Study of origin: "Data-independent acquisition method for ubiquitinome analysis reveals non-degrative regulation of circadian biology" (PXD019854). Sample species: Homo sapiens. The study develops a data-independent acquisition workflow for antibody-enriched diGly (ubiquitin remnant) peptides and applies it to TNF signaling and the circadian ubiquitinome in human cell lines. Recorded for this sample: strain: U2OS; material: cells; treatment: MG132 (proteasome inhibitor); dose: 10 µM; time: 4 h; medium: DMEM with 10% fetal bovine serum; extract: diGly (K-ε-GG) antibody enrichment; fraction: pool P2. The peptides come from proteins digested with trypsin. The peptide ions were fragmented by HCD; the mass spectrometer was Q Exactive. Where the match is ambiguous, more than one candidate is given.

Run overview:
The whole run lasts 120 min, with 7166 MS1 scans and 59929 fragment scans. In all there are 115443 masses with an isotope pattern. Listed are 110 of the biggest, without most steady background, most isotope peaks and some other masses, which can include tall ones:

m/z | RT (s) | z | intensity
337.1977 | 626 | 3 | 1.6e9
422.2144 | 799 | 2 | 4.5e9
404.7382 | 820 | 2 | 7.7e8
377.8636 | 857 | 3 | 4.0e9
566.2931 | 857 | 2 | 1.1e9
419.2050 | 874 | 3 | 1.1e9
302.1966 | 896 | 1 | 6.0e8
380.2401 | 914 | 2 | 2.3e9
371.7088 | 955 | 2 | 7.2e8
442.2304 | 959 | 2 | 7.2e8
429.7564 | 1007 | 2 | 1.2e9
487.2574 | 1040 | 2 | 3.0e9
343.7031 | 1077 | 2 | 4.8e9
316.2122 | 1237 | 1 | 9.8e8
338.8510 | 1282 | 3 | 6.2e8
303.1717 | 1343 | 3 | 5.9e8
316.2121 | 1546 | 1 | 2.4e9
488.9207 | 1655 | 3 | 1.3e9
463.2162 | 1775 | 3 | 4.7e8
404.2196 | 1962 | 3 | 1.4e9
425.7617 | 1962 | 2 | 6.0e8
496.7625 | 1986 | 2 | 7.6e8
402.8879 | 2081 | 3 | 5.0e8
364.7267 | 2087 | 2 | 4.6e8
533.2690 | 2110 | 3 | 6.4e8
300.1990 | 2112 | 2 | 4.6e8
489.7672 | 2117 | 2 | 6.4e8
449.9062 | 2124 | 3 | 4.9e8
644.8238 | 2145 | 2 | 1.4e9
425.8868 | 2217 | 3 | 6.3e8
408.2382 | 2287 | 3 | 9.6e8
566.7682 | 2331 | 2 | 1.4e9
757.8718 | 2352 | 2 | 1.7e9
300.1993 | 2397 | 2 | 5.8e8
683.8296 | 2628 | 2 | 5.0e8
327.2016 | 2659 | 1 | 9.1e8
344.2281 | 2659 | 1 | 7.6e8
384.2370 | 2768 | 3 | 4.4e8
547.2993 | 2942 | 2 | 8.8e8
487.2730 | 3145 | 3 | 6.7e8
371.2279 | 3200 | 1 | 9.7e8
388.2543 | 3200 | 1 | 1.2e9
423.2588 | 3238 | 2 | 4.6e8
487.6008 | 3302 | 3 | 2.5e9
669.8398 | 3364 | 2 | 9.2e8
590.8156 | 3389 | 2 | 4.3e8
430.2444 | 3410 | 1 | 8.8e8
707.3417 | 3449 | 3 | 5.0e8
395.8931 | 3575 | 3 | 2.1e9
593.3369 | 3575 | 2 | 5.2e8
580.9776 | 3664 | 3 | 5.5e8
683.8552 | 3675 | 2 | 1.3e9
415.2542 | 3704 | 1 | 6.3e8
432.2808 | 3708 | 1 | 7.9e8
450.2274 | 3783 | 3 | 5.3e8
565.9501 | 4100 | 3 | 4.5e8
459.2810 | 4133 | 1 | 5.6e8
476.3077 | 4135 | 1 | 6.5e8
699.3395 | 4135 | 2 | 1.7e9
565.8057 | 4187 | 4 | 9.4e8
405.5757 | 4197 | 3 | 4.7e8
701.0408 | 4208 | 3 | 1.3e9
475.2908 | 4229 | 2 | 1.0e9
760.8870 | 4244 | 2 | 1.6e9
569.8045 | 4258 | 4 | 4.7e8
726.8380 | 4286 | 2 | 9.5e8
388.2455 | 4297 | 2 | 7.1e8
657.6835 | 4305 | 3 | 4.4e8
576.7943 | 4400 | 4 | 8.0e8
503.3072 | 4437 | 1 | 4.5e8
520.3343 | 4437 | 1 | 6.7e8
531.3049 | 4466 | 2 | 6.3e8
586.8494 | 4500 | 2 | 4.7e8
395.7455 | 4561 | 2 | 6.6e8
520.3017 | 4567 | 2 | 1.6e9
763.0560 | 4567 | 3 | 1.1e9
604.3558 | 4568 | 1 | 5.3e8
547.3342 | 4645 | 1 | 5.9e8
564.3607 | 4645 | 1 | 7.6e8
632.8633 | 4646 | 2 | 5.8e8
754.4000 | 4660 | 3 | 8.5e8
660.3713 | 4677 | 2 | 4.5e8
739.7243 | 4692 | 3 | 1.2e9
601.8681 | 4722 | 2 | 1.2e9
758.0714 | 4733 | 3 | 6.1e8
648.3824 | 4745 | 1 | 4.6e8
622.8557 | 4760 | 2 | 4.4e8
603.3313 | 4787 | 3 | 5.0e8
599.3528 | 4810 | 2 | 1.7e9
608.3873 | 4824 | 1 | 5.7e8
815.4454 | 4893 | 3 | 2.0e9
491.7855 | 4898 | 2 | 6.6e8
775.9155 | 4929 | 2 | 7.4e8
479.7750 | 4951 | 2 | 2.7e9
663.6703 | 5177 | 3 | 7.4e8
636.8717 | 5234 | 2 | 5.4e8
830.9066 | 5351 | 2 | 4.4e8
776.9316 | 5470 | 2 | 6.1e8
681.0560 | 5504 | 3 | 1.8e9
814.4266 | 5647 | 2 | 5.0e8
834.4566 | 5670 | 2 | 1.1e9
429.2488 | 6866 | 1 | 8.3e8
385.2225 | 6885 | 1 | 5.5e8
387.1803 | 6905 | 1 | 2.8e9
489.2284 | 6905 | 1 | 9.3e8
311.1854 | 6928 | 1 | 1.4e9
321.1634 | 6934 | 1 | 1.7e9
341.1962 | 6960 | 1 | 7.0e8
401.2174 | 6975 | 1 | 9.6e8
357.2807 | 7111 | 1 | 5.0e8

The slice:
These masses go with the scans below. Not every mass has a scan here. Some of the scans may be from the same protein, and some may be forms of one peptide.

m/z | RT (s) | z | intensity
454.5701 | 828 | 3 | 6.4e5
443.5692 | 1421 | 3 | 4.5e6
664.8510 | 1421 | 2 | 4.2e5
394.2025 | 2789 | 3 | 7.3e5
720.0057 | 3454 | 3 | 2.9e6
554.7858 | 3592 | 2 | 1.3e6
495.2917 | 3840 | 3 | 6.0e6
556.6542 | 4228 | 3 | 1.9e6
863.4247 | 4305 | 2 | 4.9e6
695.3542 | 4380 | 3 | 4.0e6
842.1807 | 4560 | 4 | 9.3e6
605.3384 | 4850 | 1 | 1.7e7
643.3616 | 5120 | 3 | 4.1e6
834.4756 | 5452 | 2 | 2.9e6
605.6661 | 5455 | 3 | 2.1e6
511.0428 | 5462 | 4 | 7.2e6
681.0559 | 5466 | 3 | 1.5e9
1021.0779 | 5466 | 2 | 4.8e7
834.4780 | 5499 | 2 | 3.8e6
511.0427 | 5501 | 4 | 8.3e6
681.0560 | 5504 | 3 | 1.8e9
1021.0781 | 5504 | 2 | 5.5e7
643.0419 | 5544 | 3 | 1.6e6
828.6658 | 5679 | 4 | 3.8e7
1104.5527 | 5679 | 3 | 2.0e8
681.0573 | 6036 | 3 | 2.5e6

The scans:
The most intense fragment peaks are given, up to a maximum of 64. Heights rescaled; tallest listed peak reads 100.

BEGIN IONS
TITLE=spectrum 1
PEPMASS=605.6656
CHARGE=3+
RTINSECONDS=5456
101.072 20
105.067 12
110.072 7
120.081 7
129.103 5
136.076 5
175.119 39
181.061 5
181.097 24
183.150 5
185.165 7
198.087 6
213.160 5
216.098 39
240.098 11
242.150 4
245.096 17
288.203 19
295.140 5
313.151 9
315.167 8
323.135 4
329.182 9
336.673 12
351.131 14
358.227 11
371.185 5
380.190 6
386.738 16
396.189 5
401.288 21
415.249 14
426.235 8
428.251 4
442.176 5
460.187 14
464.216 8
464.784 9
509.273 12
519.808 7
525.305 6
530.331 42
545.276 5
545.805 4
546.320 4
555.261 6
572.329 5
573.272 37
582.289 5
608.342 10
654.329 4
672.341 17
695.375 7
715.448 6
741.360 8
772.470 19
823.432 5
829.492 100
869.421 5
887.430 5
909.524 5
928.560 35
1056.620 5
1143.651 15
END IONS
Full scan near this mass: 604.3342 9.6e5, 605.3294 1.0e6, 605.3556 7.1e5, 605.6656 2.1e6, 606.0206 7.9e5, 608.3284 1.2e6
Call: M[Oxidation]PSQLVSQVGK[GG]ELLR (secure)
Source protein: DNA damage-inducible transcript 4 protein (DDIT4, Q9NX09)
Peak assignments:
| m/z | ion |
|---|---|
| 175.119 | y1 |
| 288.203 | y2 |
| 401.288 | y3 |
| 530.331 | y4 |
| 772.470 | y5 |
| 386.738 | y5(2+) |
| 829.492 | y6 |
| 415.249 | y6(2+) |
| 928.560 | y7 |
| 464.784 | y7(2+) |
| 1056.620 | y8 |
| 1143.651 | y9 |
| 572.329 | y9(2+) |
| 245.096 | b2 |
| 460.187 | b4 |
| 573.272 | b5 |
| 672.341 | b6 |
| 887.430 | b8 |
| 519.808 | y8-H2O(2+) |
| 181.097 | b2-CH4SO |
| 396.189 | b4-CH4SO |
| 442.176 | b4-H2O |
| 509.273 | b5-CH4SO |
| 555.261 | b5-H2O |
| 608.342 | b6-CH4SO |
| 654.329 | b6-H2O |
| 695.375 | b7-CH4SO |
| 741.360 | b7-H2O |
| 823.432 | b8-CH4SO |
| 869.421 | b8-H2O |
| 545.276 | a5 |
| 185.165 | internal LV-CO |
| 198.087 | internal SQ-H2O |
| 213.160 | internal LV |
| 216.098 | internal SQ |
| 242.150 | internal QL |
| 295.140 | internal PSQ-H2O |
| 313.151 | internal PSQ |
| 315.167 | internal VSQ |
| 329.182 | internal SQL |
| 426.235 | internal PSQL |
| 428.251 | internal SQLV |
| 525.305 | internal PSQLV |
| 101.072 | imm Q |

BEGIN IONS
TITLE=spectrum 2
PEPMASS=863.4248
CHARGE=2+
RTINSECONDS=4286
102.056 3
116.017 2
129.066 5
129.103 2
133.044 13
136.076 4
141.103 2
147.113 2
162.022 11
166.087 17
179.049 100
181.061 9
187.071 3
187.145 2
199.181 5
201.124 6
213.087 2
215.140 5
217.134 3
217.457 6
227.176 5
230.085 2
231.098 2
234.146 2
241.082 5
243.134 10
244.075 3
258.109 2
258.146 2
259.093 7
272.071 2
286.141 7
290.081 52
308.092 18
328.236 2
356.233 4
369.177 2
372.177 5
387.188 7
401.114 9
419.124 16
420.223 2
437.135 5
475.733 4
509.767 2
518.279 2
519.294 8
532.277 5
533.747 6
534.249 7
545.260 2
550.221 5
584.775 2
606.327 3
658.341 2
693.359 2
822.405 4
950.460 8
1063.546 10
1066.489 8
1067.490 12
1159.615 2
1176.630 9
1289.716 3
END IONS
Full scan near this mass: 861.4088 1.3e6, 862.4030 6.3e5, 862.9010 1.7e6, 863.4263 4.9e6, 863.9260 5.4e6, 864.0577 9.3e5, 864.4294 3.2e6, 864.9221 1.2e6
Call: K[GG]LYSSEQLLIEEC[Carbamidomethyl] (secure)
Source protein: DNA damage-inducible transcript 4 protein (DDIT4, Q9NX09)
Peak assignments:
| m/z | ion |
|---|---|
| 179.049 | y1 |
| 308.092 | y2 |
| 437.135 | y3 |
| 550.221 | y4 |
| 356.233 | b2 |
| 519.294 | b3 |
| 606.327 | b4 |
| 693.359 | b5 |
| 822.405 | b6 |
| 950.460 | b7 |
| 475.733 | b7(2+) |
| 1063.546 | b8 |
| 532.277 | b8(2+) |
| 1176.630 | b9 |
| 1289.716 | b10 |
| 290.081 | y2-H2O |
| 419.124 | y3-H2O |
| 328.236 | a2 |
| 199.181 | internal LL-CO |
| 215.140 | internal IE-CO |
| 227.176 | internal LL |
| 231.098 | internal EE-CO |
| 241.082 | internal EE-H2O |
| 243.134 | internal IE |
| 258.109 | internal EQ |
| 259.093 | internal EE |
| 372.177 | internal IEE |
| 102.056 | imm E |
| 133.044 | imm C(cam) |
| 136.076 | imm Y |

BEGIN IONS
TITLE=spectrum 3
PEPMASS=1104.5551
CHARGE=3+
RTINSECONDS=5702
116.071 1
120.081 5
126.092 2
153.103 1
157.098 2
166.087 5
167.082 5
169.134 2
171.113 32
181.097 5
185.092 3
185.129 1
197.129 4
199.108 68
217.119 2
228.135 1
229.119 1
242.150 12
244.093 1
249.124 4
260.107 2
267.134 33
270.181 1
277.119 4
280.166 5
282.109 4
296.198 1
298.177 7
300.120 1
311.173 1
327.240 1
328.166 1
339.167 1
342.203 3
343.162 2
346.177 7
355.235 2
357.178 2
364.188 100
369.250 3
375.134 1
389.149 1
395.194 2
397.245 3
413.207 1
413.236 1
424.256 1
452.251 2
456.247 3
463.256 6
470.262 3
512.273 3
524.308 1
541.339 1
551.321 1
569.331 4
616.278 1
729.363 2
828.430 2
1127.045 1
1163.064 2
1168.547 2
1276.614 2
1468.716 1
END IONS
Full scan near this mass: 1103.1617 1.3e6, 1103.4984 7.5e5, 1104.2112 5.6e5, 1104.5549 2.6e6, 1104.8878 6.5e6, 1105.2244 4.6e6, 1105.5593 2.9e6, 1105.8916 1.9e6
Call: GALLDVC[Carbamidomethyl]VEQGK[GG]SC[Carbamidomethyl]HSVGQLALDPSLVPTF (probable)
Source protein: DNA damage-inducible transcript 4 protein (DDIT4, Q9NX09)
Peak assignments:
| m/z | ion |
|---|---|
| 166.087 | y1 |
| 267.134 | y2 |
| 364.188 | y3 |
| 463.256 | y4 |
| 242.150 | b3 |
| 355.235 | b4 |
| 470.262 | b5 |
| 569.331 | b6 |
| 729.363 | b7 |
| 828.430 | b8 |
| 1127.045 | b20(2+) |
| 1276.614 | b23(2+) |
| 249.124 | y2-H2O |
| 346.177 | y3-H2O |
| 452.251 | b5-H2O |
| 551.321 | b6-H2O |
| 327.240 | a4 |
| 541.339 | a6 |
| 157.098 | internal VG |
| 167.082 | internal PS-H2O |
| 169.134 | internal VP-CO |
| 171.113 | internal PT-CO |
| 181.097 | internal PT-H2O |
| 185.092 | internal PS |
| 185.129 | internal AL |
| 197.129 | internal VP |
| 199.108 | internal PT |
| 229.119 | internal LD |
| 260.107 | internal VC[Carbamidomethyl] |
| 280.166 | internal PSL-H2O |
| 282.109 | internal DPS-H2O |
| 298.177 | internal PSL |
| 300.120 | internal DPS |
| 339.167 | internal VEQ-H2O |
| 342.203 | internal LLD |
| 357.178 | internal VEQ |
| 375.134 | internal DVC[Carbamidomethyl] |
| 389.149 | internal C[Carbamidomethyl]VE |
| 397.245 | internal PSLV |
| 413.207 | internal LDPS |
| 120.081 | imm F |

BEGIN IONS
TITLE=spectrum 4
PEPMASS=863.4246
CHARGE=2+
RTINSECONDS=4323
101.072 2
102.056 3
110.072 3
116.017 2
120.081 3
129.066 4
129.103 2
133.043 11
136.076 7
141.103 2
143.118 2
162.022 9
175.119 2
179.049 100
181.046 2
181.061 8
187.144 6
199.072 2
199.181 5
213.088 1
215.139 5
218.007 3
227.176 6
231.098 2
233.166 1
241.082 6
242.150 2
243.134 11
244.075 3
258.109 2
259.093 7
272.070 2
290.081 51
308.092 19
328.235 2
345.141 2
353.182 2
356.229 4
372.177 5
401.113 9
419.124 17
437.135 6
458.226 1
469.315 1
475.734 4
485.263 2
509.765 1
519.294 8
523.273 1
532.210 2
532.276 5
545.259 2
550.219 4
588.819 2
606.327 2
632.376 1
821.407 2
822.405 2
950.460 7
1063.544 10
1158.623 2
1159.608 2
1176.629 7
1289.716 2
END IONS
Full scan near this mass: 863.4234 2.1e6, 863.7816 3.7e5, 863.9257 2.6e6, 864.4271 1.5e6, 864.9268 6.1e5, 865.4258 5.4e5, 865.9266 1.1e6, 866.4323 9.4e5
The same precursor as scan 2. The peaks in common include scan 2's b8, b8(2+), b9, b10, y1, y2, y3 and y4.
Call: K[GG]LYSSEQLLIEEC[Carbamidomethyl] (secure)
Source protein: DNA damage-inducible transcript 4 protein (DDIT4, Q9NX09)
Peak assignments:
| m/z | ion |
|---|---|
| 179.049 | y1 |
| 308.092 | y2 |
| 437.135 | y3 |
| 550.219 | y4 |
| 356.229 | b2 |
| 519.294 | b3 |
| 606.327 | b4 |
| 822.405 | b6 |
| 950.460 | b7 |
| 475.734 | b7(2+) |
| 1063.544 | b8 |
| 532.276 | b8(2+) |
| 1176.629 | b9 |
| 588.819 | b9(2+) |
| 1289.716 | b10 |
| 290.081 | y2-H2O |
| 419.124 | y3-H2O |
| 532.210 | y4-H2O |
| 523.273 | b8-H2O(2+) |
| 1158.623 | b9-H2O |
| 1159.608 | b9-NH3 |
| 328.235 | a2 |
| 199.181 | internal LL-CO |
| 215.139 | internal IE-CO |
| 227.176 | internal LL |
| 231.098 | internal EE-CO |
| 241.082 | internal EE-H2O |
| 242.150 | internal QL |
| 243.134 | internal IE |
| 258.109 | internal EQ |
| 259.093 | internal EE |
| 345.141 | internal SEQ |
| 372.177 | internal IEE |
| 458.226 | internal SEQL |
| 485.263 | internal LIEE |
| 101.072 | imm Q |
| 102.056 | imm E |
| 133.043 | imm C(cam) |
| 136.076 | imm Y |

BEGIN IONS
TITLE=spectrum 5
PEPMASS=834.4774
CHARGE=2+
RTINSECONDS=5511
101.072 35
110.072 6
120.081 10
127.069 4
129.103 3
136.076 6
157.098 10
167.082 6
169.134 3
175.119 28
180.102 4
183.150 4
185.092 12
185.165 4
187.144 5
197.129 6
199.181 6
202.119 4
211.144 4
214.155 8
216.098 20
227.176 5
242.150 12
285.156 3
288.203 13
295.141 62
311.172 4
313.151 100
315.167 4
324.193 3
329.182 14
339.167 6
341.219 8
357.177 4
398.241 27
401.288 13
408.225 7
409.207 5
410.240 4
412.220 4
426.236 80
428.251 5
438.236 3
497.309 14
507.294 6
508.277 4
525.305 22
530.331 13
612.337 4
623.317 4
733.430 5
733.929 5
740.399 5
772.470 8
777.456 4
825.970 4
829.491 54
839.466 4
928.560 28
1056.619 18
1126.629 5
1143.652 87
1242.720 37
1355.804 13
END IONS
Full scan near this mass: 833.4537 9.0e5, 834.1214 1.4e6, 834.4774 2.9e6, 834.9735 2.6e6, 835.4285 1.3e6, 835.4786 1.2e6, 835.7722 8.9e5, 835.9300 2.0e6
Compared with scan 1, the neutral mass is about 147.03 Da lighter. Recurring here: scan 1's y2, y3, y4, y5, y6, y7, y8 and y9. Shifted by that mass: scan 1's b4 to 313.151 (b3 here), b5 to 426.236 (b4 here), b6 to 525.305 (b5 here), b8 to 740.399 (b7 here).
Call: PSQLVSQVGK[GG]ELLR (secure)
Source protein: DNA damage-inducible transcript 4 protein (DDIT4, Q9NX09)
Peak assignments:
| m/z | ion |
|---|---|
| 175.119 | y1 |
| 288.203 | y2 |
| 401.288 | y3 |
| 530.331 | y4 |
| 772.470 | y5 |
| 829.491 | y6 |
| 928.560 | y7 |
| 1056.619 | y8 |
| 1143.652 | y9 |
| 1242.720 | y10 |
| 1355.804 | y11 |
| 185.092 | b2 |
| 313.151 | b3 |
| 426.236 | b4 |
| 525.305 | b5 |
| 612.337 | b6 |
| 740.399 | b7 |
| 839.466 | b8 |
| 1126.629 | y9-NH3 |
| 733.430 | y12-H2O(2+) |
| 733.929 | y12-NH3(2+) |
| 167.082 | b2-H2O |
| 295.141 | b3-H2O |
| 408.225 | b4-H2O |
| 409.207 | b4-NH3 |
| 507.294 | b5-H2O |
| 508.277 | b5-NH3 |
| 157.098 | a2 |
| 285.156 | a3 |
| 398.241 | a4 |
| 497.309 | a5 |
| 825.970 | precursor-NH3(2+) |
| 199.181 | internal LL-CO |
| 214.155 | internal QL-CO |
| 216.098 | internal SQ |
| 227.176 | internal LL |
| 242.150 | internal QL |
| 311.172 | internal SQL-H2O |
| 315.167 | internal VSQ |
| 329.182 | internal SQL |
| 341.219 | internal QLV |
| 428.251 | internal SQLV |
| 101.072 | imm Q |

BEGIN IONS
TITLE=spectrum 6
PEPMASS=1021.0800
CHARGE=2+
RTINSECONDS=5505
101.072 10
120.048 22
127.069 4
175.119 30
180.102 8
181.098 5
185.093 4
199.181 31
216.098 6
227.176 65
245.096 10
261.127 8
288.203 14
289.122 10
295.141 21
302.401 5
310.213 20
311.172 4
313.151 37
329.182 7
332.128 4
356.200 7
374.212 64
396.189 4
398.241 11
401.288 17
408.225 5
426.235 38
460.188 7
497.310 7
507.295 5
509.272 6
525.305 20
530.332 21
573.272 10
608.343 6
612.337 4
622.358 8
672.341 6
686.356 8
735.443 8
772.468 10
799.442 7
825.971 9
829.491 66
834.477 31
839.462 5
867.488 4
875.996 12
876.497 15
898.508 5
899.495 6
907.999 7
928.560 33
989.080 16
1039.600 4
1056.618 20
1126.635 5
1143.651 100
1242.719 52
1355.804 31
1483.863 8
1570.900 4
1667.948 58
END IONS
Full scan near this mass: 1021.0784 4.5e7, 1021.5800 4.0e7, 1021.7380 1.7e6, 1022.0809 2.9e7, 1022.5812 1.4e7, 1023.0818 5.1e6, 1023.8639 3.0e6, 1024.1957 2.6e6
Compared with scan 1, the neutral mass is about 226.17 Da heavier. The peaks in common include scan 1's y2, y3, y4, y5, y6, y7, y8 and y9. Moved by the same mass: scan 1's b4 to 686.356 (b6 here), b5 to 799.442 (b7 here), b6 to 898.508 (b8 here).
Call: LLM[Oxidation]PSQLVSQVGK[GG]ELLR (secure)
Source protein: DNA damage-inducible transcript 4 protein (DDIT4, Q9NX09)
Peak assignments:
| m/z | ion |
|---|---|
| 175.119 | y1 |
| 288.203 | y2 |
| 401.288 | y3 |
| 530.332 | y4 |
| 772.468 | y5 |
| 829.491 | y6 |
| 928.560 | y7 |
| 1056.618 | y8 |
| 1143.651 | y9 |
| 1242.719 | y10 |
| 1355.804 | y11 |
| 1483.863 | y12 |
| 1570.900 | y13 |
| 1667.948 | y14 |
| 834.477 | y14(2+) |
| 907.999 | y15(2+) |
| 227.176 | b2 |
| 374.212 | b3 |
| 686.356 | b6 |
| 799.442 | b7 |
| 898.508 | b8 |
| 1039.600 | y8-NH3 |
| 825.971 | y14-NH3(2+) |
| 875.996 | y15-CH4SO(2+) |
| 310.213 | b3-CH4SO |
| 356.200 | b3-H2O |
| 622.358 | b6-CH4SO |
| 735.443 | b7-CH4SO |
| 199.181 | a2 |
| 989.080 | precursor-CH4SO(2+) |
| 185.093 | internal PS |
| 216.098 | internal SQ |
| 245.096 | internal M[Oxidation]P |
| 261.127 | internal LM[Oxidation] |
| 295.141 | internal PSQ-H2O |
| 311.172 | internal SQL-H2O |
| 313.151 | internal PSQ |
| 329.182 | internal SQL |
| 332.128 | internal M[Oxidation]PS |
| 426.235 | internal PSQL |
| 460.188 | internal M[Oxidation]PSQ |
| 525.305 | internal PSQLV |
| 612.337 | internal PSQLVS |
| 101.072 | imm Q |
| 876.497 | y15-CH4SO(2+) M+1 |

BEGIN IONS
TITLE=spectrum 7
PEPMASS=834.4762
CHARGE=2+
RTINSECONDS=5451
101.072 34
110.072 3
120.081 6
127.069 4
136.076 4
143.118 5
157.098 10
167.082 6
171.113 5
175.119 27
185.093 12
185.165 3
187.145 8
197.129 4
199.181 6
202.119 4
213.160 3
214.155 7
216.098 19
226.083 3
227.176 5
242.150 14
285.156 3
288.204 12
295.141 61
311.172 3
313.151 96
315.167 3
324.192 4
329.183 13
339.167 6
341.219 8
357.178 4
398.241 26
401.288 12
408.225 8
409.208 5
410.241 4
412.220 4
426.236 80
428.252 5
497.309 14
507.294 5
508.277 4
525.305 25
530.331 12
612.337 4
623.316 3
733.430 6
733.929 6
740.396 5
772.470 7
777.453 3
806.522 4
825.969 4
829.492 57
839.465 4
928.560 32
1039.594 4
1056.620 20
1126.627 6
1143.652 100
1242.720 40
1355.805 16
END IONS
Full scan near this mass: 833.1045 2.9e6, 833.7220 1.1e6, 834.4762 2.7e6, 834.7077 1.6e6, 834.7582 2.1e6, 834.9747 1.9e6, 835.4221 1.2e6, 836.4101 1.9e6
The same precursor as scan 5. The peaks in common include that scan's y4, y5, y6, y7, y8, y9, y10 and y11.
Call: PSQLVSQVGK[GG]ELLR (secure)
Source protein: DNA damage-inducible transcript 4 protein (DDIT4, Q9NX09)
Peak assignments:
| m/z | ion |
|---|---|
| 175.119 | y1 |
| 288.204 | y2 |
| 401.288 | y3 |
| 530.331 | y4 |
| 772.470 | y5 |
| 829.492 | y6 |
| 928.560 | y7 |
| 1056.620 | y8 |
| 1143.652 | y9 |
| 1242.720 | y10 |
| 1355.805 | y11 |
| 185.093 | b2 |
| 313.151 | b3 |
| 426.236 | b4 |
| 525.305 | b5 |
| 612.337 | b6 |
| 740.396 | b7 |
| 839.465 | b8 |
| 1039.594 | y8-NH3 |
| 1126.627 | y9-NH3 |
| 733.430 | y12-H2O(2+) |
| 733.929 | y12-NH3(2+) |
| 167.082 | b2-H2O |
| 295.141 | b3-H2O |
| 408.225 | b4-H2O |
| 409.208 | b4-NH3 |
| 507.294 | b5-H2O |
| 508.277 | b5-NH3 |
| 157.098 | a2 |
| 285.156 | a3 |
| 398.241 | a4 |
| 497.309 | a5 |
| 825.969 | precursor-NH3(2+) |
| 185.165 | internal LV-CO |
| 199.181 | internal LL-CO |
| 213.160 | internal LV |
| 214.155 | internal QL-CO |
| 216.098 | internal SQ |
| 227.176 | internal LL |
| 242.150 | internal QL |
| 311.172 | internal SQL-H2O |
| 315.167 | internal VSQ |
| 329.183 | internal SQL |
| 341.219 | internal QLV |
| 428.252 | internal SQLV |
| 101.072 | imm Q |

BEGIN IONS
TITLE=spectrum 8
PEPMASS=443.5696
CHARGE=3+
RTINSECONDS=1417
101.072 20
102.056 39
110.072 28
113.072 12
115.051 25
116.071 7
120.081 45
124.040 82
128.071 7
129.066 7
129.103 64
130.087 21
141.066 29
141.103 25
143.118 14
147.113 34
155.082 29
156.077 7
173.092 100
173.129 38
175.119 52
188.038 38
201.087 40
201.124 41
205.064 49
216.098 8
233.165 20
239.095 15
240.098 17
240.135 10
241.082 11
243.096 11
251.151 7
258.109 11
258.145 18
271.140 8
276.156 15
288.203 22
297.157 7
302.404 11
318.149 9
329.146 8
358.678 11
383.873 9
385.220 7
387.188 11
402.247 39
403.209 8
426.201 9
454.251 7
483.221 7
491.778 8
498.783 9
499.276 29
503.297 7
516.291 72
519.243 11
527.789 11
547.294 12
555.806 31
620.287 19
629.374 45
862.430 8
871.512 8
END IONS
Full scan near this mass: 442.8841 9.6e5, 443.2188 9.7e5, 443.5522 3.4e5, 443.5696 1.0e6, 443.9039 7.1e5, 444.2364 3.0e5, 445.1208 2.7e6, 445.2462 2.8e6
Call: AEQEK[GG]LNNLR (secure)
Source protein: Cap-specific mRNA (nucleoside-2'-O-)-methyltransferase 2 (CMTR2, Q8IYT2)
Peak assignments:
| m/z | ion |
|---|---|
| 175.119 | y1 |
| 288.203 | y2 |
| 402.247 | y3 |
| 516.291 | y4 |
| 629.374 | y5 |
| 871.512 | y6 |
| 201.087 | b2 |
| 329.146 | b3 |
| 385.220 | y3-NH3 |
| 491.778 | y7-H2O(2+) |
| 555.806 | y8-H2O(2+) |
| 173.092 | a2 |
| 101.072 | imm Q |
| 102.056 | imm E |

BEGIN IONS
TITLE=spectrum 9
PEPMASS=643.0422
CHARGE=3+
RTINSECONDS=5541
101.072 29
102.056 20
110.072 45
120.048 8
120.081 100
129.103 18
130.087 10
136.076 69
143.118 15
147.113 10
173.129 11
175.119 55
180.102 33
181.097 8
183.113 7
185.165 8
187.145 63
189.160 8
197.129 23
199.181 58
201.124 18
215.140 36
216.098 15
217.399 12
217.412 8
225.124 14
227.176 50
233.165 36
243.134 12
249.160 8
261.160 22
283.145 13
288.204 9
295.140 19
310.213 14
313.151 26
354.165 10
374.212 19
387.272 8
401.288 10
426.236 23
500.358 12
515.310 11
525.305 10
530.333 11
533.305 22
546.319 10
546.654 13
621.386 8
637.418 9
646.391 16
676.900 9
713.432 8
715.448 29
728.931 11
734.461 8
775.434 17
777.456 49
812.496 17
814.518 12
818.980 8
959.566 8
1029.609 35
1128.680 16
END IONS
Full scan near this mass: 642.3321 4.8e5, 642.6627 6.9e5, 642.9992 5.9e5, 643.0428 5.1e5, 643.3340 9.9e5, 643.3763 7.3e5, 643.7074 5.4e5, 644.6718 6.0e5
Compared with scan 6, this peptide measures about 114.04 Da lighter. Shared peaks include that scan's b2, b3, y1, y2, y3 and y4. Moved by the same mass, divided by the ion's charge: that scan's y6 to 715.448, y7 to 814.518, y9 to 1029.609, y10 to 1128.680, y14(2+) to 777.456.
Call: LLM[Oxidation]PSQLVSQVGKELLR (secure)
Source protein: DNA damage-inducible transcript 4 protein (DDIT4, Q9NX09)
Peak assignments:
| m/z | ion |
|---|---|
| 175.119 | y1 |
| 288.204 | y2 |
| 401.288 | y3 |
| 530.333 | y4 |
| 715.448 | y6 |
| 814.518 | y7 |
| 1029.609 | y9 |
| 515.310 | y9(2+) |
| 1128.680 | y10 |
| 621.386 | y11(2+) |
| 728.931 | y13(2+) |
| 777.456 | y14(2+) |
| 227.176 | b2 |
| 374.212 | b3 |
| 676.900 | y12-NH3(2+) |
| 310.213 | b3-CH4SO |
| 199.181 | a2 |
| 295.140 | internal PSQ-H2O |
| 313.151 | internal PSQ |
| 426.236 | internal PSQL |
| 525.305 | internal PSQLV |
| 101.072 | imm Q |
| 102.056 | imm E |

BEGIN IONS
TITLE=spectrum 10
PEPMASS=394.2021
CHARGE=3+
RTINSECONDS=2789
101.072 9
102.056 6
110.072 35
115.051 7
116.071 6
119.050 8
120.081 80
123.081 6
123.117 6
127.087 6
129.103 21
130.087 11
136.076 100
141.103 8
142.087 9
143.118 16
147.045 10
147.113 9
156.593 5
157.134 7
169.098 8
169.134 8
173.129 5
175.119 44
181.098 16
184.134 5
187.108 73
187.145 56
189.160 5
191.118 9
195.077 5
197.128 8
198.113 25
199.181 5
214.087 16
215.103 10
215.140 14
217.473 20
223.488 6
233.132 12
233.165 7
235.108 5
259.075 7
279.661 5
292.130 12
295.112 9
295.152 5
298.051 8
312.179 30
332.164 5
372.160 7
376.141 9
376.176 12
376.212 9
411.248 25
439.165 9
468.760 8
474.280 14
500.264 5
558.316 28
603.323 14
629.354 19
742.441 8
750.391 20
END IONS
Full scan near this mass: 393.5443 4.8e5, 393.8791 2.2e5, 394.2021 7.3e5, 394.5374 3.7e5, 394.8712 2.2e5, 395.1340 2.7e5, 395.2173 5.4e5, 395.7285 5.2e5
Call: YQM[Oxidation]LAFVHR (secure)
Source protein: ARF GTPase-activating protein GIT2 (GIT2, Q14161)
Peak assignments:
| m/z | ion |
|---|---|
| 175.119 | y1 |
| 312.179 | y2 |
| 156.593 | y2(2+) |
| 411.248 | y3 |
| 558.316 | y4 |
| 279.661 | y4(2+) |
| 629.354 | y5 |
| 742.441 | y6 |
| 292.130 | b2 |
| 439.165 | b3 |
| 295.152 | y2-NH3 |
| 332.164 | internal M[Oxidation]LA |
| 101.072 | imm Q |
| 110.072 | imm H |
| 120.081 | imm F |
| 136.076 | imm Y |

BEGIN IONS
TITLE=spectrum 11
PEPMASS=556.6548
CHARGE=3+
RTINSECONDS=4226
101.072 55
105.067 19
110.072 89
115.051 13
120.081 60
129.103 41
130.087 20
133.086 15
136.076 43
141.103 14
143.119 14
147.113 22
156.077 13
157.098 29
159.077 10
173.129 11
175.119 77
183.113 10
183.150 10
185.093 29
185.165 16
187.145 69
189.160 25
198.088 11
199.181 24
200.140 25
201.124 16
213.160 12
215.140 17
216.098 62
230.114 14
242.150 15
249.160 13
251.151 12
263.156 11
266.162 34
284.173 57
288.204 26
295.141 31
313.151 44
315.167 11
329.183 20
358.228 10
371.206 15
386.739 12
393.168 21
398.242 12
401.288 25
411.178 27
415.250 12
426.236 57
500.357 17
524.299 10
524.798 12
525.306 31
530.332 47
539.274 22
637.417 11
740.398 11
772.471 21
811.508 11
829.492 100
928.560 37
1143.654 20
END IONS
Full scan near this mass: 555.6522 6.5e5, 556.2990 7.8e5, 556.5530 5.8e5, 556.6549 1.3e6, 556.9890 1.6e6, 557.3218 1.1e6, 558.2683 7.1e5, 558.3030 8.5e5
Same neutral mass as scan 5, at another charge, but 21 min earlier. Recurring here: that scan's y1, y2, y3, y4, y5, y6, y7 and y9.
Call: PSQLVSQVGK[GG]ELLR (secure)
Source protein: DNA damage-inducible transcript 4 protein (DDIT4, Q9NX09)
Peak assignments:
| m/z | ion |
|---|---|
| 175.119 | y1 |
| 288.204 | y2 |
| 401.288 | y3 |
| 530.332 | y4 |
| 772.471 | y5 |
| 386.739 | y5(2+) |
| 829.492 | y6 |
| 415.250 | y6(2+) |
| 928.560 | y7 |
| 1143.654 | y9 |
| 185.093 | b2 |
| 313.151 | b3 |
| 426.236 | b4 |
| 525.306 | b5 |
| 740.398 | b7 |
| 295.141 | b3-H2O |
| 157.098 | a2 |
| 398.242 | a4 |
| 315.167 | internal VSQ |
| 329.183 | internal SQL |
| 101.072 | imm Q |

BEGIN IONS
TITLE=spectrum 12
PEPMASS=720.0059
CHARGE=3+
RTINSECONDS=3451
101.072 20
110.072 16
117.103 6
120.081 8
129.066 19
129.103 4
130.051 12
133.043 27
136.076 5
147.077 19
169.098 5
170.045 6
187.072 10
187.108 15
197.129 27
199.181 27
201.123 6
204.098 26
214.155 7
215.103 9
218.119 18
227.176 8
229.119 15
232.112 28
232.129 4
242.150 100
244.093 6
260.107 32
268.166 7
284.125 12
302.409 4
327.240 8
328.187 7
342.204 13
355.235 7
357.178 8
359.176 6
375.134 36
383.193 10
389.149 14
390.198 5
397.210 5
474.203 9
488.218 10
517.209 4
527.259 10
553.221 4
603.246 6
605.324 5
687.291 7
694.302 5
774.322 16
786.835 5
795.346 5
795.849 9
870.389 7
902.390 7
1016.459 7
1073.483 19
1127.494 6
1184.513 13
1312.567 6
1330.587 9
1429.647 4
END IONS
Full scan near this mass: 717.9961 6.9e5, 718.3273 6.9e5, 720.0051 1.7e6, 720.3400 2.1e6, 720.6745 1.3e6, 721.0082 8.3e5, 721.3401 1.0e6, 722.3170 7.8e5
Call: GALLDVC[Carbamidomethyl]VEQGK[GG]SC[Carbamidomethyl]HSVGQ (secure)
Source protein: DNA damage-inducible transcript 4 protein (DDIT4, Q9NX09)
Peak assignments:
| m/z | ion |
|---|---|
| 147.077 | y1 |
| 204.098 | y2 |
| 390.198 | y4 |
| 527.259 | y5 |
| 687.291 | y6 |
| 774.322 | y7 |
| 1016.459 | y8 |
| 1073.483 | y9 |
| 1330.587 | y11 |
| 1429.647 | y12 |
| 795.346 | y13(2+) |
| 902.390 | y15(2+) |
| 129.066 | b2 |
| 242.150 | b3 |
| 355.235 | b4 |
| 130.051 | y1-NH3 |
| 187.072 | y2-NH3 |
| 1184.513 | y10-NH3 |
| 1312.567 | y11-H2O |
| 786.835 | y13-NH3(2+) |
| 101.072 | a2 |
| 214.155 | a3 |
| 327.240 | a4 |
| 169.098 | internal SV-H2O |
| 187.108 | internal SV |
| 199.181 | internal LL-CO |
| 201.123 | internal LD-CO |
| 215.103 | internal DV |
| 227.176 | internal LL |
| 229.119 | internal LD |
| 232.112 | internal VC[Carbamidomethyl]-CO |
| 260.107 | internal VC[Carbamidomethyl] |
| 328.187 | internal LDV |
| 342.204 | internal LLD |
| 357.178 | internal VEQ |
| 359.176 | internal VC[Carbamidomethyl]V |
| 375.134 | internal DVC[Carbamidomethyl] |
| 389.149 | internal C[Carbamidomethyl]VE |
| 474.203 | internal DVC[Carbamidomethyl]V |
| 488.218 | internal LDVC[Carbamidomethyl] |
| 517.209 | internal C[Carbamidomethyl]VEQ |
| 110.072 | imm H |
| 133.043 | imm C(cam) |
| 795.849 | y13(2+) M+1 |

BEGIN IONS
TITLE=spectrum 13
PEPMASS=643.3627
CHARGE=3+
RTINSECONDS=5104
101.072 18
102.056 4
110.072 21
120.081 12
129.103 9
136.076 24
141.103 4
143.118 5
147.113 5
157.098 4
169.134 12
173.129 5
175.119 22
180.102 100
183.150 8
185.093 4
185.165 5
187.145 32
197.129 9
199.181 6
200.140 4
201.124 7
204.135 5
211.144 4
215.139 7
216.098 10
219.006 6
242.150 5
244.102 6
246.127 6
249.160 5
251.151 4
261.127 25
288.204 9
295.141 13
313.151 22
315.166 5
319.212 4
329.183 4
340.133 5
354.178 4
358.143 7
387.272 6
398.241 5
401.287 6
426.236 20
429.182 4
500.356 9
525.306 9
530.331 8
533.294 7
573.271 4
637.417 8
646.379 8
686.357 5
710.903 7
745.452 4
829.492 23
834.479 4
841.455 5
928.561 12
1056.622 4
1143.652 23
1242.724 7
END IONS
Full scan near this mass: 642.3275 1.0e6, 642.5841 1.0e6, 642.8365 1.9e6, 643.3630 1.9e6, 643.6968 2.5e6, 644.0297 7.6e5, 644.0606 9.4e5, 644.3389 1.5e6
Relative to scan 6, this peptide measures about 113.08 Da lighter. Shared peaks include scan 6's y3, y4, y6, y7, y8, y9, y10 and y14(2+). Shifted by that mass: scan 6's b3 to 261.127 (b2 here), b6 to 573.271 (b5 here), b7 to 686.357 (b6 here).
Call: LM[Oxidation]PSQLVSQVGK[GG]ELLR (secure)
Source protein: DNA damage-inducible transcript 4 protein (DDIT4, Q9NX09)
Peak assignments:
| m/z | ion |
|---|---|
| 175.119 | y1 |
| 288.204 | y2 |
| 401.287 | y3 |
| 530.331 | y4 |
| 829.492 | y6 |
| 928.561 | y7 |
| 1056.622 | y8 |
| 1143.652 | y9 |
| 1242.724 | y10 |
| 834.479 | y14(2+) |
| 261.127 | b2 |
| 573.271 | b5 |
| 686.357 | b6 |
| 197.129 | b2-CH4SO |
| 295.141 | internal PSQ-H2O |
| 313.151 | internal PSQ |
| 315.166 | internal VSQ |
| 329.183 | internal SQL |
| 426.236 | internal PSQL |
| 525.306 | internal PSQLV |
| 101.072 | imm Q |
| 102.056 | imm E |

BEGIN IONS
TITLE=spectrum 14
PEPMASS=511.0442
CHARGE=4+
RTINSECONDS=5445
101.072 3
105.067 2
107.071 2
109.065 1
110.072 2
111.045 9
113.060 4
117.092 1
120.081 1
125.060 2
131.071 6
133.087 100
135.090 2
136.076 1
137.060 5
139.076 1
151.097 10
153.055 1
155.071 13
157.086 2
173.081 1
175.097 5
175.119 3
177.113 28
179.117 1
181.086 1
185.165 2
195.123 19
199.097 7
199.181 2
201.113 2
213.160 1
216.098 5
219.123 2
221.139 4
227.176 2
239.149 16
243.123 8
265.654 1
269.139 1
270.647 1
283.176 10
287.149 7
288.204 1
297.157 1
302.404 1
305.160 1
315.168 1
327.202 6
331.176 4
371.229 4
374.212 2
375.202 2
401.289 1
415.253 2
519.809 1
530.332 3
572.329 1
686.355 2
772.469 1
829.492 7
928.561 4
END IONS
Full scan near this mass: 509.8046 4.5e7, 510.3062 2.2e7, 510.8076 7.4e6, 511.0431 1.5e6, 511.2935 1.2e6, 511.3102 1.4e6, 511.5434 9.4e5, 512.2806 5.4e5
The same neutral mass as scan 6, at another charge. Shared peaks include scan 6's b6, y1, y2, y3, y4, y5, y6 and y7.
Call: LLM[Oxidation]PSQLVSQVGK[GG]ELLR (probable)
Source protein: DNA damage-inducible transcript 4 protein (DDIT4, Q9NX09)
Peak assignments:
| m/z | ion |
|---|---|
| 175.119 | y1 |
| 288.204 | y2 |
| 401.289 | y3 |
| 530.332 | y4 |
| 772.469 | y5 |
| 829.492 | y6 |
| 415.253 | y6(2+) |
| 928.561 | y7 |
| 572.329 | y9(2+) |
| 227.176 | b2 |
| 374.212 | b3 |
| 686.355 | b6 |
| 519.809 | y8-H2O(2+) |
| 199.181 | a2 |
| 101.072 | imm Q |

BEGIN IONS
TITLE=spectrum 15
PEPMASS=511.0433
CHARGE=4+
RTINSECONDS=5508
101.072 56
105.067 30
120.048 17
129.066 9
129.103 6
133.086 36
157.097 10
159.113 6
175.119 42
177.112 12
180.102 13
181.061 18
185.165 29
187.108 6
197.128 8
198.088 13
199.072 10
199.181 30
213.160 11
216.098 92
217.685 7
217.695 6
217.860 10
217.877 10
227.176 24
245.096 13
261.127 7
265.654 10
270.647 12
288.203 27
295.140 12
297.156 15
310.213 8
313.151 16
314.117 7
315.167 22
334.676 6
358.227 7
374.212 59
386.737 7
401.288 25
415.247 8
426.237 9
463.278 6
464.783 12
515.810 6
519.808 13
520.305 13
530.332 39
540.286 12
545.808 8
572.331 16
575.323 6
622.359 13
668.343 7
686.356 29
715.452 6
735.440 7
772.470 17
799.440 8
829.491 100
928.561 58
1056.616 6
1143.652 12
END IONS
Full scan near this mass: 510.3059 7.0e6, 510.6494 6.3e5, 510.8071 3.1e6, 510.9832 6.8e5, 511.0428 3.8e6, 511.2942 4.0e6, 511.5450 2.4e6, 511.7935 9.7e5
Same neutral mass as scan 6, at another charge and at about the same time. Recurring here: scan 6's y2, y3, y4, y5, y6, y7, y8 and y9.
Call: LLM[Oxidation]PSQLVSQVGK[GG]ELLR (secure)
Source protein: DNA damage-inducible transcript 4 protein (DDIT4, Q9NX09)
Peak assignments:
| m/z | ion |
|---|---|
| 175.119 | y1 |
| 288.203 | y2 |
| 401.288 | y3 |
| 530.332 | y4 |
| 772.470 | y5 |
| 386.737 | y5(2+) |
| 829.491 | y6 |
| 415.247 | y6(2+) |
| 928.561 | y7 |
| 464.783 | y7(2+) |
| 1056.616 | y8 |
| 1143.652 | y9 |
| 572.331 | y9(2+) |
| 227.176 | b2 |
| 374.212 | b3 |
| 686.356 | b6 |
| 799.440 | b7 |
| 519.808 | y8-H2O(2+) |
| 520.305 | y8-NH3(2+) |
| 310.213 | b3-CH4SO |
| 540.286 | b5-H2O |
| 622.359 | b6-CH4SO |
| 668.343 | b6-H2O |
| 735.440 | b7-CH4SO |
| 199.181 | a2 |
| 129.103 | internal VG-CO |
| 157.097 | internal VG |
| 159.113 | internal VS-CO |
| 185.165 | internal LV-CO |
| 187.108 | internal VS |
| 198.088 | internal SQ-H2O |
| 213.160 | internal LV |
| 216.098 | internal SQ |
| 245.096 | internal M[Oxidation]P |
| 261.127 | internal LM[Oxidation] |
| 295.140 | internal PSQ-H2O |
| 297.156 | internal VSQ-H2O |
| 313.151 | internal PSQ |
| 315.167 | internal VSQ |
| 426.237 | internal PSQL |
| 101.072 | imm Q |

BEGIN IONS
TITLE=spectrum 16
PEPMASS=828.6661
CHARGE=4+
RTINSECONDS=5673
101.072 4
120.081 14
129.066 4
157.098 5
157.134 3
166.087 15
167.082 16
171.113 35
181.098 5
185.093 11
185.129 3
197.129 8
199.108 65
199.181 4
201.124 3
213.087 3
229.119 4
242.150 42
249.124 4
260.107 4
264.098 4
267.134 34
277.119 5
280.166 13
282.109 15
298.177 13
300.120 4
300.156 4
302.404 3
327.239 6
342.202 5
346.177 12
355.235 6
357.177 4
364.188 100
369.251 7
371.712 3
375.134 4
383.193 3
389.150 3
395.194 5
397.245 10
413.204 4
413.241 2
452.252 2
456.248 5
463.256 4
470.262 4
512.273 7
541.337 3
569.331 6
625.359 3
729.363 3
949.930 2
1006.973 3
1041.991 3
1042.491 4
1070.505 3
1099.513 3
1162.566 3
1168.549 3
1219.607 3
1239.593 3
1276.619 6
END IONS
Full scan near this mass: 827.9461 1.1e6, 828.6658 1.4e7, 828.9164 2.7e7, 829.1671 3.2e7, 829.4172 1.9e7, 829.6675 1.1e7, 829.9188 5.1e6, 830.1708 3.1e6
The same neutral mass as scan 3, at another charge and at about the same time. The peaks in common include scan 3's b5, b6, b7, b23(2+), y1, y2, y3 and y4.
Call: GALLDVC[Carbamidomethyl]VEQGK[GG]SC[Carbamidomethyl]HSVGQLALDPSLVPTF (probable)
Source protein: DNA damage-inducible transcript 4 protein (DDIT4, Q9NX09)
Peak assignments:
| m/z | ion |
|---|---|
| 166.087 | y1 |
| 267.134 | y2 |
| 364.188 | y3 |
| 463.256 | y4 |
| 129.066 | b2 |
| 242.150 | b3 |
| 355.235 | b4 |
| 470.262 | b5 |
| 569.331 | b6 |
| 729.363 | b7 |
| 1070.505 | b19(2+) |
| 1162.566 | b21(2+) |
| 1276.619 | b23(2+) |
| 249.124 | y2-H2O |
| 346.177 | y3-H2O |
| 452.252 | b5-H2O |
| 101.072 | a2 |
| 327.239 | a4 |
| 541.337 | a6 |
| 157.098 | internal VG |
| 157.134 | internal AL-CO |
| 167.082 | internal PS-H2O |
| 171.113 | internal PT-CO |
| 181.098 | internal PT-H2O |
| 185.093 | internal PS |
| 185.129 | internal AL |
| 197.129 | internal VP |
| 199.108 | internal PT |
| 201.124 | internal SL |
| 213.087 | internal DP |
| 229.119 | internal LD |
| 260.107 | internal VC[Carbamidomethyl] |
| 280.166 | internal PSL-H2O |
| 282.109 | internal DPS-H2O |
| 298.177 | internal PSL |
| 300.120 | internal DPS |
| 300.156 | internal ALD |
| 342.202 | internal LLD |
| 357.177 | internal VEQ |
| 375.134 | internal DVC[Carbamidomethyl] |
| 389.150 | internal C[Carbamidomethyl]VE |
| 397.245 | internal PSLV |
| 413.204 | internal LDPS |
| 413.241 | internal ALLD |
| 120.081 | imm F |

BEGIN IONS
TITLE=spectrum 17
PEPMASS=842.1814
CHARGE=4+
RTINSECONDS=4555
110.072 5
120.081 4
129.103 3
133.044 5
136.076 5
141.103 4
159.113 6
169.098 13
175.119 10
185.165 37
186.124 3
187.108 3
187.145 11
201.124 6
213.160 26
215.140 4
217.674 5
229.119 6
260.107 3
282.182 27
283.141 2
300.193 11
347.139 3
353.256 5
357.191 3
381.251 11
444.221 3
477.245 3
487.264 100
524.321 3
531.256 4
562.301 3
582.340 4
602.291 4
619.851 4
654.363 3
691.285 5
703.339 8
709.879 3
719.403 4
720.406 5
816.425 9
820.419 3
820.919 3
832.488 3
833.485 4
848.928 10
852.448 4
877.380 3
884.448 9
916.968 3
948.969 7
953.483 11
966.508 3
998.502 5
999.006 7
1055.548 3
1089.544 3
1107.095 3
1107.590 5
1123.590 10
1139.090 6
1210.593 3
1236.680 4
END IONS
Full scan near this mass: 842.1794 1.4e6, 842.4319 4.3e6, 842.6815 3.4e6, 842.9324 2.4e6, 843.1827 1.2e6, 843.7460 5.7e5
Call: VLSVC[Carbamidomethyl]SSNK[GG]PAIVEAGGM[Oxidation]QALGLHLTDPSQR (secure)
Source protein: Catenin beta-1 (CTNNB1, P35222)
Peak assignments:
| m/z | ion |
|---|---|
| 175.119 | y1 |
| 487.264 | y4 |
| 602.291 | y5 |
| 703.339 | y6 |
| 816.425 | y7 |
| 953.483 | y8 |
| 477.245 | y8(2+) |
| 1123.590 | y10 |
| 562.301 | y10(2+) |
| 1236.680 | y11 |
| 654.363 | y12(2+) |
| 820.419 | y15(2+) |
| 848.928 | y16(2+) |
| 884.448 | y17(2+) |
| 948.969 | y18(2+) |
| 998.502 | y19(2+) |
| 1139.090 | y22(2+) |
| 213.160 | b2 |
| 300.193 | b3 |
| 1089.544 | b9 |
| 709.879 | y13-NH3(2+) |
| 852.448 | y17-CH4SO(2+) |
| 916.968 | y18-CH4SO(2+) |
| 966.508 | y19-CH4SO(2+) |
| 1107.095 | y22-CH4SO(2+) |
| 282.182 | b3-H2O |
| 381.251 | b4-H2O |
| 185.165 | a2 |
| 141.103 | internal PA-CO |
| 159.113 | internal SV-CO |
| 169.098 | internal PA |
| 187.108 | internal SV |
| 187.145 | internal LT-CO |
| 201.124 | internal LS |
| 215.140 | internal LT |
| 229.119 | internal VE |
| 260.107 | internal VC[Carbamidomethyl] |
| 347.139 | internal SVC[Carbamidomethyl] |
| 357.191 | internal NK[GG] |
| 444.221 | internal SNK[GG] |
| 524.321 | internal K[GG]PAI |
| 531.256 | internal SSNK[GG] |
| 110.072 | imm H |
| 133.044 | imm C(cam) |
| 820.919 | y15(2+) M+1 |
| 999.006 | y19(2+) M+1 |
| 1107.590 | y22-CH4SO(2+) M+1 |

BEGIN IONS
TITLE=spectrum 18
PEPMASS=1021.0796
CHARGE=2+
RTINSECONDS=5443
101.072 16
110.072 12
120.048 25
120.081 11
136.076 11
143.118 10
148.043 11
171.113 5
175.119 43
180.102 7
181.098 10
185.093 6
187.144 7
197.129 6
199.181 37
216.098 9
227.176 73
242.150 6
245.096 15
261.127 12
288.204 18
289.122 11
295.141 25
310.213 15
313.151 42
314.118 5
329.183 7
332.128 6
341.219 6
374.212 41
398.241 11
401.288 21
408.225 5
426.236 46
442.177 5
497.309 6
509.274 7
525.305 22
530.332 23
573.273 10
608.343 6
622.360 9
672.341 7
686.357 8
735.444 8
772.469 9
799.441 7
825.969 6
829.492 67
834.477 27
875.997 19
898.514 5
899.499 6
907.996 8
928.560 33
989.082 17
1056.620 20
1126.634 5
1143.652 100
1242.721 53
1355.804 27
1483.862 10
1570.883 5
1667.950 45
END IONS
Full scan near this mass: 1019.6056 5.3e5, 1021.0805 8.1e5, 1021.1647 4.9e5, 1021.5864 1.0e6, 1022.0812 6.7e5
The same neutral mass as scan 15, in a different charge state. Recurring here: that scan's y2, y3, y4, y5, y6, y7, y8 and y9.
Call: LLM[Oxidation]PSQLVSQVGK[GG]ELLR (secure)
Source protein: DNA damage-inducible transcript 4 protein (DDIT4, Q9NX09)
Peak assignments:
| m/z | ion |
|---|---|
| 175.119 | y1 |
| 288.204 | y2 |
| 401.288 | y3 |
| 530.332 | y4 |
| 772.469 | y5 |
| 829.492 | y6 |
| 928.560 | y7 |
| 1056.620 | y8 |
| 1143.652 | y9 |
| 1242.721 | y10 |
| 1355.804 | y11 |
| 1483.862 | y12 |
| 1570.883 | y13 |
| 1667.950 | y14 |
| 834.477 | y14(2+) |
| 907.996 | y15(2+) |
| 227.176 | b2 |
| 374.212 | b3 |
| 686.357 | b6 |
| 799.441 | b7 |
| 898.514 | b8 |
| 1126.634 | y9-NH3 |
| 825.969 | y14-NH3(2+) |
| 875.997 | y15-CH4SO(2+) |
| 310.213 | b3-CH4SO |
| 622.360 | b6-CH4SO |
| 735.444 | b7-CH4SO |
| 199.181 | a2 |
| 989.082 | precursor-CH4SO(2+) |
| 185.093 | internal PS |
| 216.098 | internal SQ |
| 242.150 | internal QL |
| 245.096 | internal M[Oxidation]P |
| 261.127 | internal LM[Oxidation] |
| 295.141 | internal PSQ-H2O |
| 313.151 | internal PSQ |
| 314.118 | internal M[Oxidation]PS-H2O |
| 329.183 | internal SQL |
| 332.128 | internal M[Oxidation]PS |
| 341.219 | internal QLV |
| 426.236 | internal PSQL |
| 525.305 | internal PSQLV |
| 101.072 | imm Q |

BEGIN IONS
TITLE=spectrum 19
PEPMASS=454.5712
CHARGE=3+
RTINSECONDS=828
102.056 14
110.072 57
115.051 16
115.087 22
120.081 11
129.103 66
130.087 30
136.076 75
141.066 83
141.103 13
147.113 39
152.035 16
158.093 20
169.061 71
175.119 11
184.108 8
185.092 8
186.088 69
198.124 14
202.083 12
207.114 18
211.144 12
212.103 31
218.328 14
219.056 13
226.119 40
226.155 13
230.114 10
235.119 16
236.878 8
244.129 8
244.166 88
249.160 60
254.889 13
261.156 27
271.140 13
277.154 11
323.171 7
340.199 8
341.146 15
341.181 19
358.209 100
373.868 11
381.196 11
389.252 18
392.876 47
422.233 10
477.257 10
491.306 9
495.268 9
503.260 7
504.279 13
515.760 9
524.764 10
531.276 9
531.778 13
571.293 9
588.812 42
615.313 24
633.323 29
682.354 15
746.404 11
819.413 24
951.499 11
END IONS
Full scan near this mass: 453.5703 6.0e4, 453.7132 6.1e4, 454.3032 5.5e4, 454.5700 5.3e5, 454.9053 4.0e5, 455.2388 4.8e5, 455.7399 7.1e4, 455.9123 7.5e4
Call: ANPQDK[GG]VHPNK (secure)
Source protein: ARF GTPase-activating protein GIT2 (GIT2, Q14161)
Peak assignments:
| m/z | ion |
|---|---|
| 147.113 | y1 |
| 261.156 | y2 |
| 358.209 | y3 |
| 495.268 | y4 |
| 951.499 | y7 |
| 588.812 | y9(2+) |
| 392.876 | y9(3+) |
| 186.088 | b2 |
| 129.103 | y1-H2O |
| 130.087 | y1-NH3 |
| 244.129 | y2-NH3 |
| 340.199 | y3-H2O |
| 341.181 | y3-NH3 |
| 477.257 | y4-H2O |
| 531.276 | y8-H2O(2+) |
| 169.061 | b2-NH3 |
| 158.093 | a2 |
| 341.146 | internal PQD |
| 682.354 | internal PQDK[GG]V |
| 819.413 | internal PQDK[GG]VH |
| 110.072 | imm H |

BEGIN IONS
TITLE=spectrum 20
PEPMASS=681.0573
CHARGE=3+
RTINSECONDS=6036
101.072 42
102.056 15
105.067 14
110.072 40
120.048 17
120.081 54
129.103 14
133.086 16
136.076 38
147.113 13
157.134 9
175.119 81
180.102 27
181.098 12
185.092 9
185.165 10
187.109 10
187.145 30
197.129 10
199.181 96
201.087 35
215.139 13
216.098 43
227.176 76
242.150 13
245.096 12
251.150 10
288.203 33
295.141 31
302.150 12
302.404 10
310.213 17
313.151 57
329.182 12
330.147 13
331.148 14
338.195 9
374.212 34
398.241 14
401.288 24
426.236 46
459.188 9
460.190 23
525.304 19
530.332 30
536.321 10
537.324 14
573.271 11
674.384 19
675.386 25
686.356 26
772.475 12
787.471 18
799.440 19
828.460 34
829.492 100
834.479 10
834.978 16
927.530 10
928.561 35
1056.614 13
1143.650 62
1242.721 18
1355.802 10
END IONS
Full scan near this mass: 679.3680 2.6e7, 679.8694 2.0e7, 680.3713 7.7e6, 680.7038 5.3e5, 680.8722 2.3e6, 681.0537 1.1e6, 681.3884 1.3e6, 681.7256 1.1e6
Same neutral mass as scan 14, at another charge, but 10 min later. The peaks in common include that scan's b6, y1, y2, y3, y4, y5, y6 and y7.
Call: LLM[Oxidation]PSQLVSQVGK[GG]ELLR (secure)
Source protein: DNA damage-inducible transcript 4 protein (DDIT4, Q9NX09)
Peak assignments:
| m/z | ion |
|---|---|
| 175.119 | y1 |
| 288.203 | y2 |
| 401.288 | y3 |
| 530.332 | y4 |
| 772.475 | y5 |
| 829.492 | y6 |
| 928.561 | y7 |
| 1056.614 | y8 |
| 1143.650 | y9 |
| 1242.721 | y10 |
| 1355.802 | y11 |
| 834.479 | y14(2+) |
| 227.176 | b2 |
| 374.212 | b3 |
| 686.356 | b6 |
| 799.440 | b7 |
| 310.213 | b3-CH4SO |
| 199.181 | a2 |
| 675.386 | precursor-NH3(3+) |
| 185.092 | internal PS |
| 187.109 | internal VS |
| 216.098 | internal SQ |
| 242.150 | internal QL |
| 245.096 | internal M[Oxidation]P |
| 295.141 | internal PSQ-H2O |
| 313.151 | internal PSQ |
| 329.182 | internal SQL |
| 426.236 | internal PSQL |
| 460.190 | internal M[Oxidation]PSQ |
| 525.304 | internal PSQLV |
| 101.072 | imm Q |
| 102.056 | imm E |
| 834.978 | y14(2+) M+1 |

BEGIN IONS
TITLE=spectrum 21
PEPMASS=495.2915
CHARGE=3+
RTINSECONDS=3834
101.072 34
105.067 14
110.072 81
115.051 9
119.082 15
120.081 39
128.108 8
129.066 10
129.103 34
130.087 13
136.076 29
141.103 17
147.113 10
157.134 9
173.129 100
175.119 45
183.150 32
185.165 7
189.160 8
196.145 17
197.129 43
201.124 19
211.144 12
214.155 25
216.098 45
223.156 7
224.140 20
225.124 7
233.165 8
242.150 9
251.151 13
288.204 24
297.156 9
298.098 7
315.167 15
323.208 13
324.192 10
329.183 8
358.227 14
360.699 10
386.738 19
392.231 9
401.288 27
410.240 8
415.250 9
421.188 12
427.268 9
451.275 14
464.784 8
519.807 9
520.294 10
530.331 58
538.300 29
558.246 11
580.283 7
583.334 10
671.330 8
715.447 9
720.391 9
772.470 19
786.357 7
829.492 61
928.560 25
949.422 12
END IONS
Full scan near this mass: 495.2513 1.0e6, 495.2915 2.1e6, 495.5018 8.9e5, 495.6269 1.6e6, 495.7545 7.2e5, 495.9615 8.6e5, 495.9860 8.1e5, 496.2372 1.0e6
Compared with scan 7, this peptide measures about 184.09 Da lighter. Recurring here: scan 7's y1, y2, y3, y4, y5, y6 and y7. Moved by the same mass: that scan's b4 to 242.150 (b2 here).
Call: QLVSQVGK[GG]ELLR (secure)
Source protein: DNA damage-inducible transcript 4 protein (DDIT4, Q9NX09)
Peak assignments:
| m/z | ion |
|---|---|
| 175.119 | y1 |
| 288.204 | y2 |
| 401.288 | y3 |
| 530.331 | y4 |
| 772.470 | y5 |
| 386.738 | y5(2+) |
| 829.492 | y6 |
| 415.250 | y6(2+) |
| 928.560 | y7 |
| 464.784 | y7(2+) |
| 242.150 | b2 |
| 519.807 | y8-H2O(2+) |
| 224.140 | b2-H2O |
| 225.124 | b2-NH3 |
| 323.208 | b3-H2O |
| 324.192 | b3-NH3 |
| 410.240 | b4-H2O |
| 538.300 | b5-H2O |
| 101.072 | a1 |
| 214.155 | a2 |
| 297.156 | internal VSQ-H2O |
| 315.167 | internal VSQ |

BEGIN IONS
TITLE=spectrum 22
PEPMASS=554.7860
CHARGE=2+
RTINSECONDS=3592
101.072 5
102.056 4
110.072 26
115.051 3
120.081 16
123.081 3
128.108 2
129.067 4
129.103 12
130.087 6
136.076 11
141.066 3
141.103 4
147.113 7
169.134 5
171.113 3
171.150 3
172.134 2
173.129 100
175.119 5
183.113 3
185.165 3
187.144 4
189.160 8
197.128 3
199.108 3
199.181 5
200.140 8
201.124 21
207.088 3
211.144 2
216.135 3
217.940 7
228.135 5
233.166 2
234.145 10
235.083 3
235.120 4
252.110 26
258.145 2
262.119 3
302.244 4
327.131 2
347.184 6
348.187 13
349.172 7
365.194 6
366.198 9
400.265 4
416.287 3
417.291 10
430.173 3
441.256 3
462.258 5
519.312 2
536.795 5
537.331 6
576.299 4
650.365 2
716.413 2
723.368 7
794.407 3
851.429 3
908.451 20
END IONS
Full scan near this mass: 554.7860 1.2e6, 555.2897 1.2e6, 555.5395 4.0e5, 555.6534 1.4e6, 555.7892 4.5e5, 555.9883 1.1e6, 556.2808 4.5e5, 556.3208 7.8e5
Call: SLGGAFNLDSK (secure)
Source protein: Cap-specific mRNA (nucleoside-2'-O-)-methyltransferase 2 (CMTR2, Q8IYT2)
Peak assignments:
| m/z | ion |
|---|---|
| 147.113 | y1 |
| 234.145 | y2 |
| 349.172 | y3 |
| 462.258 | y4 |
| 576.299 | y5 |
| 723.368 | y6 |
| 794.407 | y7 |
| 851.429 | y8 |
| 908.451 | y9 |
| 201.124 | b2 |
| 258.145 | b3 |
| 129.103 | y1-H2O |
| 130.087 | y1-NH3 |
| 216.135 | y2-H2O |
| 183.113 | b2-H2O |
| 173.129 | a2 |
| 101.072 | internal GA-CO |
| 115.051 | internal GG |
| 129.067 | internal GA |
| 171.113 | internal LG |
| 200.140 | internal NL-CO |
| 228.135 | internal NL |
| 262.119 | internal FN |
| 120.081 | imm F |

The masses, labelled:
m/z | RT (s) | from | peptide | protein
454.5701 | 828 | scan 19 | ANPQDK[GG]VHPNK | GIT2
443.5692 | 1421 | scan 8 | AEQEK[GG]LNNLR | CMTR2
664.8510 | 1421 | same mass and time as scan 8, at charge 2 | AEQEK[GG]LNNLR | CMTR2
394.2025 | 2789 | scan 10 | YQM[Oxidation]LAFVHR | GIT2
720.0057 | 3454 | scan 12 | GALLDVC[Carbamidomethyl]VEQGK[GG]SC[Carbamidomethyl]HSVGQ | DDIT4
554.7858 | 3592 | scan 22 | SLGGAFNLDSK | CMTR2
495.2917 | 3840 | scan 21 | QLVSQVGK[GG]ELLR | DDIT4
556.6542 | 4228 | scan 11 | PSQLVSQVGK[GG]ELLR | DDIT4
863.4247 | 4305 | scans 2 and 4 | K[GG]LYSSEQLLIEEC[Carbamidomethyl] | DDIT4
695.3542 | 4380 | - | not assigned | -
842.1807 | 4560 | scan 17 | VLSVC[Carbamidomethyl]SSNK[GG]PAIVEAGGM[Oxidation]QALGLHLTDPSQR | CTNNB1
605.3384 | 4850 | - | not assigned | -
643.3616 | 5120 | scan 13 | LM[Oxidation]PSQLVSQVGK[GG]ELLR | DDIT4
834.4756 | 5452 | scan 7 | PSQLVSQVGK[GG]ELLR | DDIT4
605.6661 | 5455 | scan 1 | M[Oxidation]PSQLVSQVGK[GG]ELLR | DDIT4
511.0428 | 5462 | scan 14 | LLM[Oxidation]PSQLVSQVGK[GG]ELLR | DDIT4
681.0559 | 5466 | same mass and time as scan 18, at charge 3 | LLM[Oxidation]PSQLVSQVGK[GG]ELLR | DDIT4
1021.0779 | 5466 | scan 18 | LLM[Oxidation]PSQLVSQVGK[GG]ELLR | DDIT4
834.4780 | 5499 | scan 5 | PSQLVSQVGK[GG]ELLR | DDIT4
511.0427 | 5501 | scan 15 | LLM[Oxidation]PSQLVSQVGK[GG]ELLR | DDIT4
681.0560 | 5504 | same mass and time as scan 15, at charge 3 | LLM[Oxidation]PSQLVSQVGK[GG]ELLR | DDIT4
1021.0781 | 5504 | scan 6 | LLM[Oxidation]PSQLVSQVGK[GG]ELLR | DDIT4
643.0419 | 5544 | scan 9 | LLM[Oxidation]PSQLVSQVGKELLR | DDIT4
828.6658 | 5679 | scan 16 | GALLDVC[Carbamidomethyl]VEQGK[GG]SC[Carbamidomethyl]HSVGQLALDPSLVPTF | DDIT4
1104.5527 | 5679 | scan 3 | GALLDVC[Carbamidomethyl]VEQGK[GG]SC[Carbamidomethyl]HSVGQLALDPSLVPTF | DDIT4
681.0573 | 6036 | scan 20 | LLM[Oxidation]PSQLVSQVGK[GG]ELLR | DDIT4

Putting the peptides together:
- Scans 1, 2, 3, 4, 5, 6, 7, 9, 11, 12, 13, 14, 15, 16, 18, 20 and 21: 8 peptides of DNA damage-inducible transcript 4 protein (DDIT4, Q9NX09). These scans cover residues 117-133, 144-173 and 220-232 of its 232 residues.
- Scans 8 and 22: 2 peptides of Cap-specific mRNA (nucleoside-2'-O-)-methyltransferase 2 (CMTR2, Q8IYT2). These scans cover residues 388-397 and 526-536 of its 770 residues.
- Scans 10 and 19: 2 peptides of ARF GTPase-activating protein GIT2 (GIT2, Q14161). These scans cover residues 93-103 and 111-119 of its 759 residues.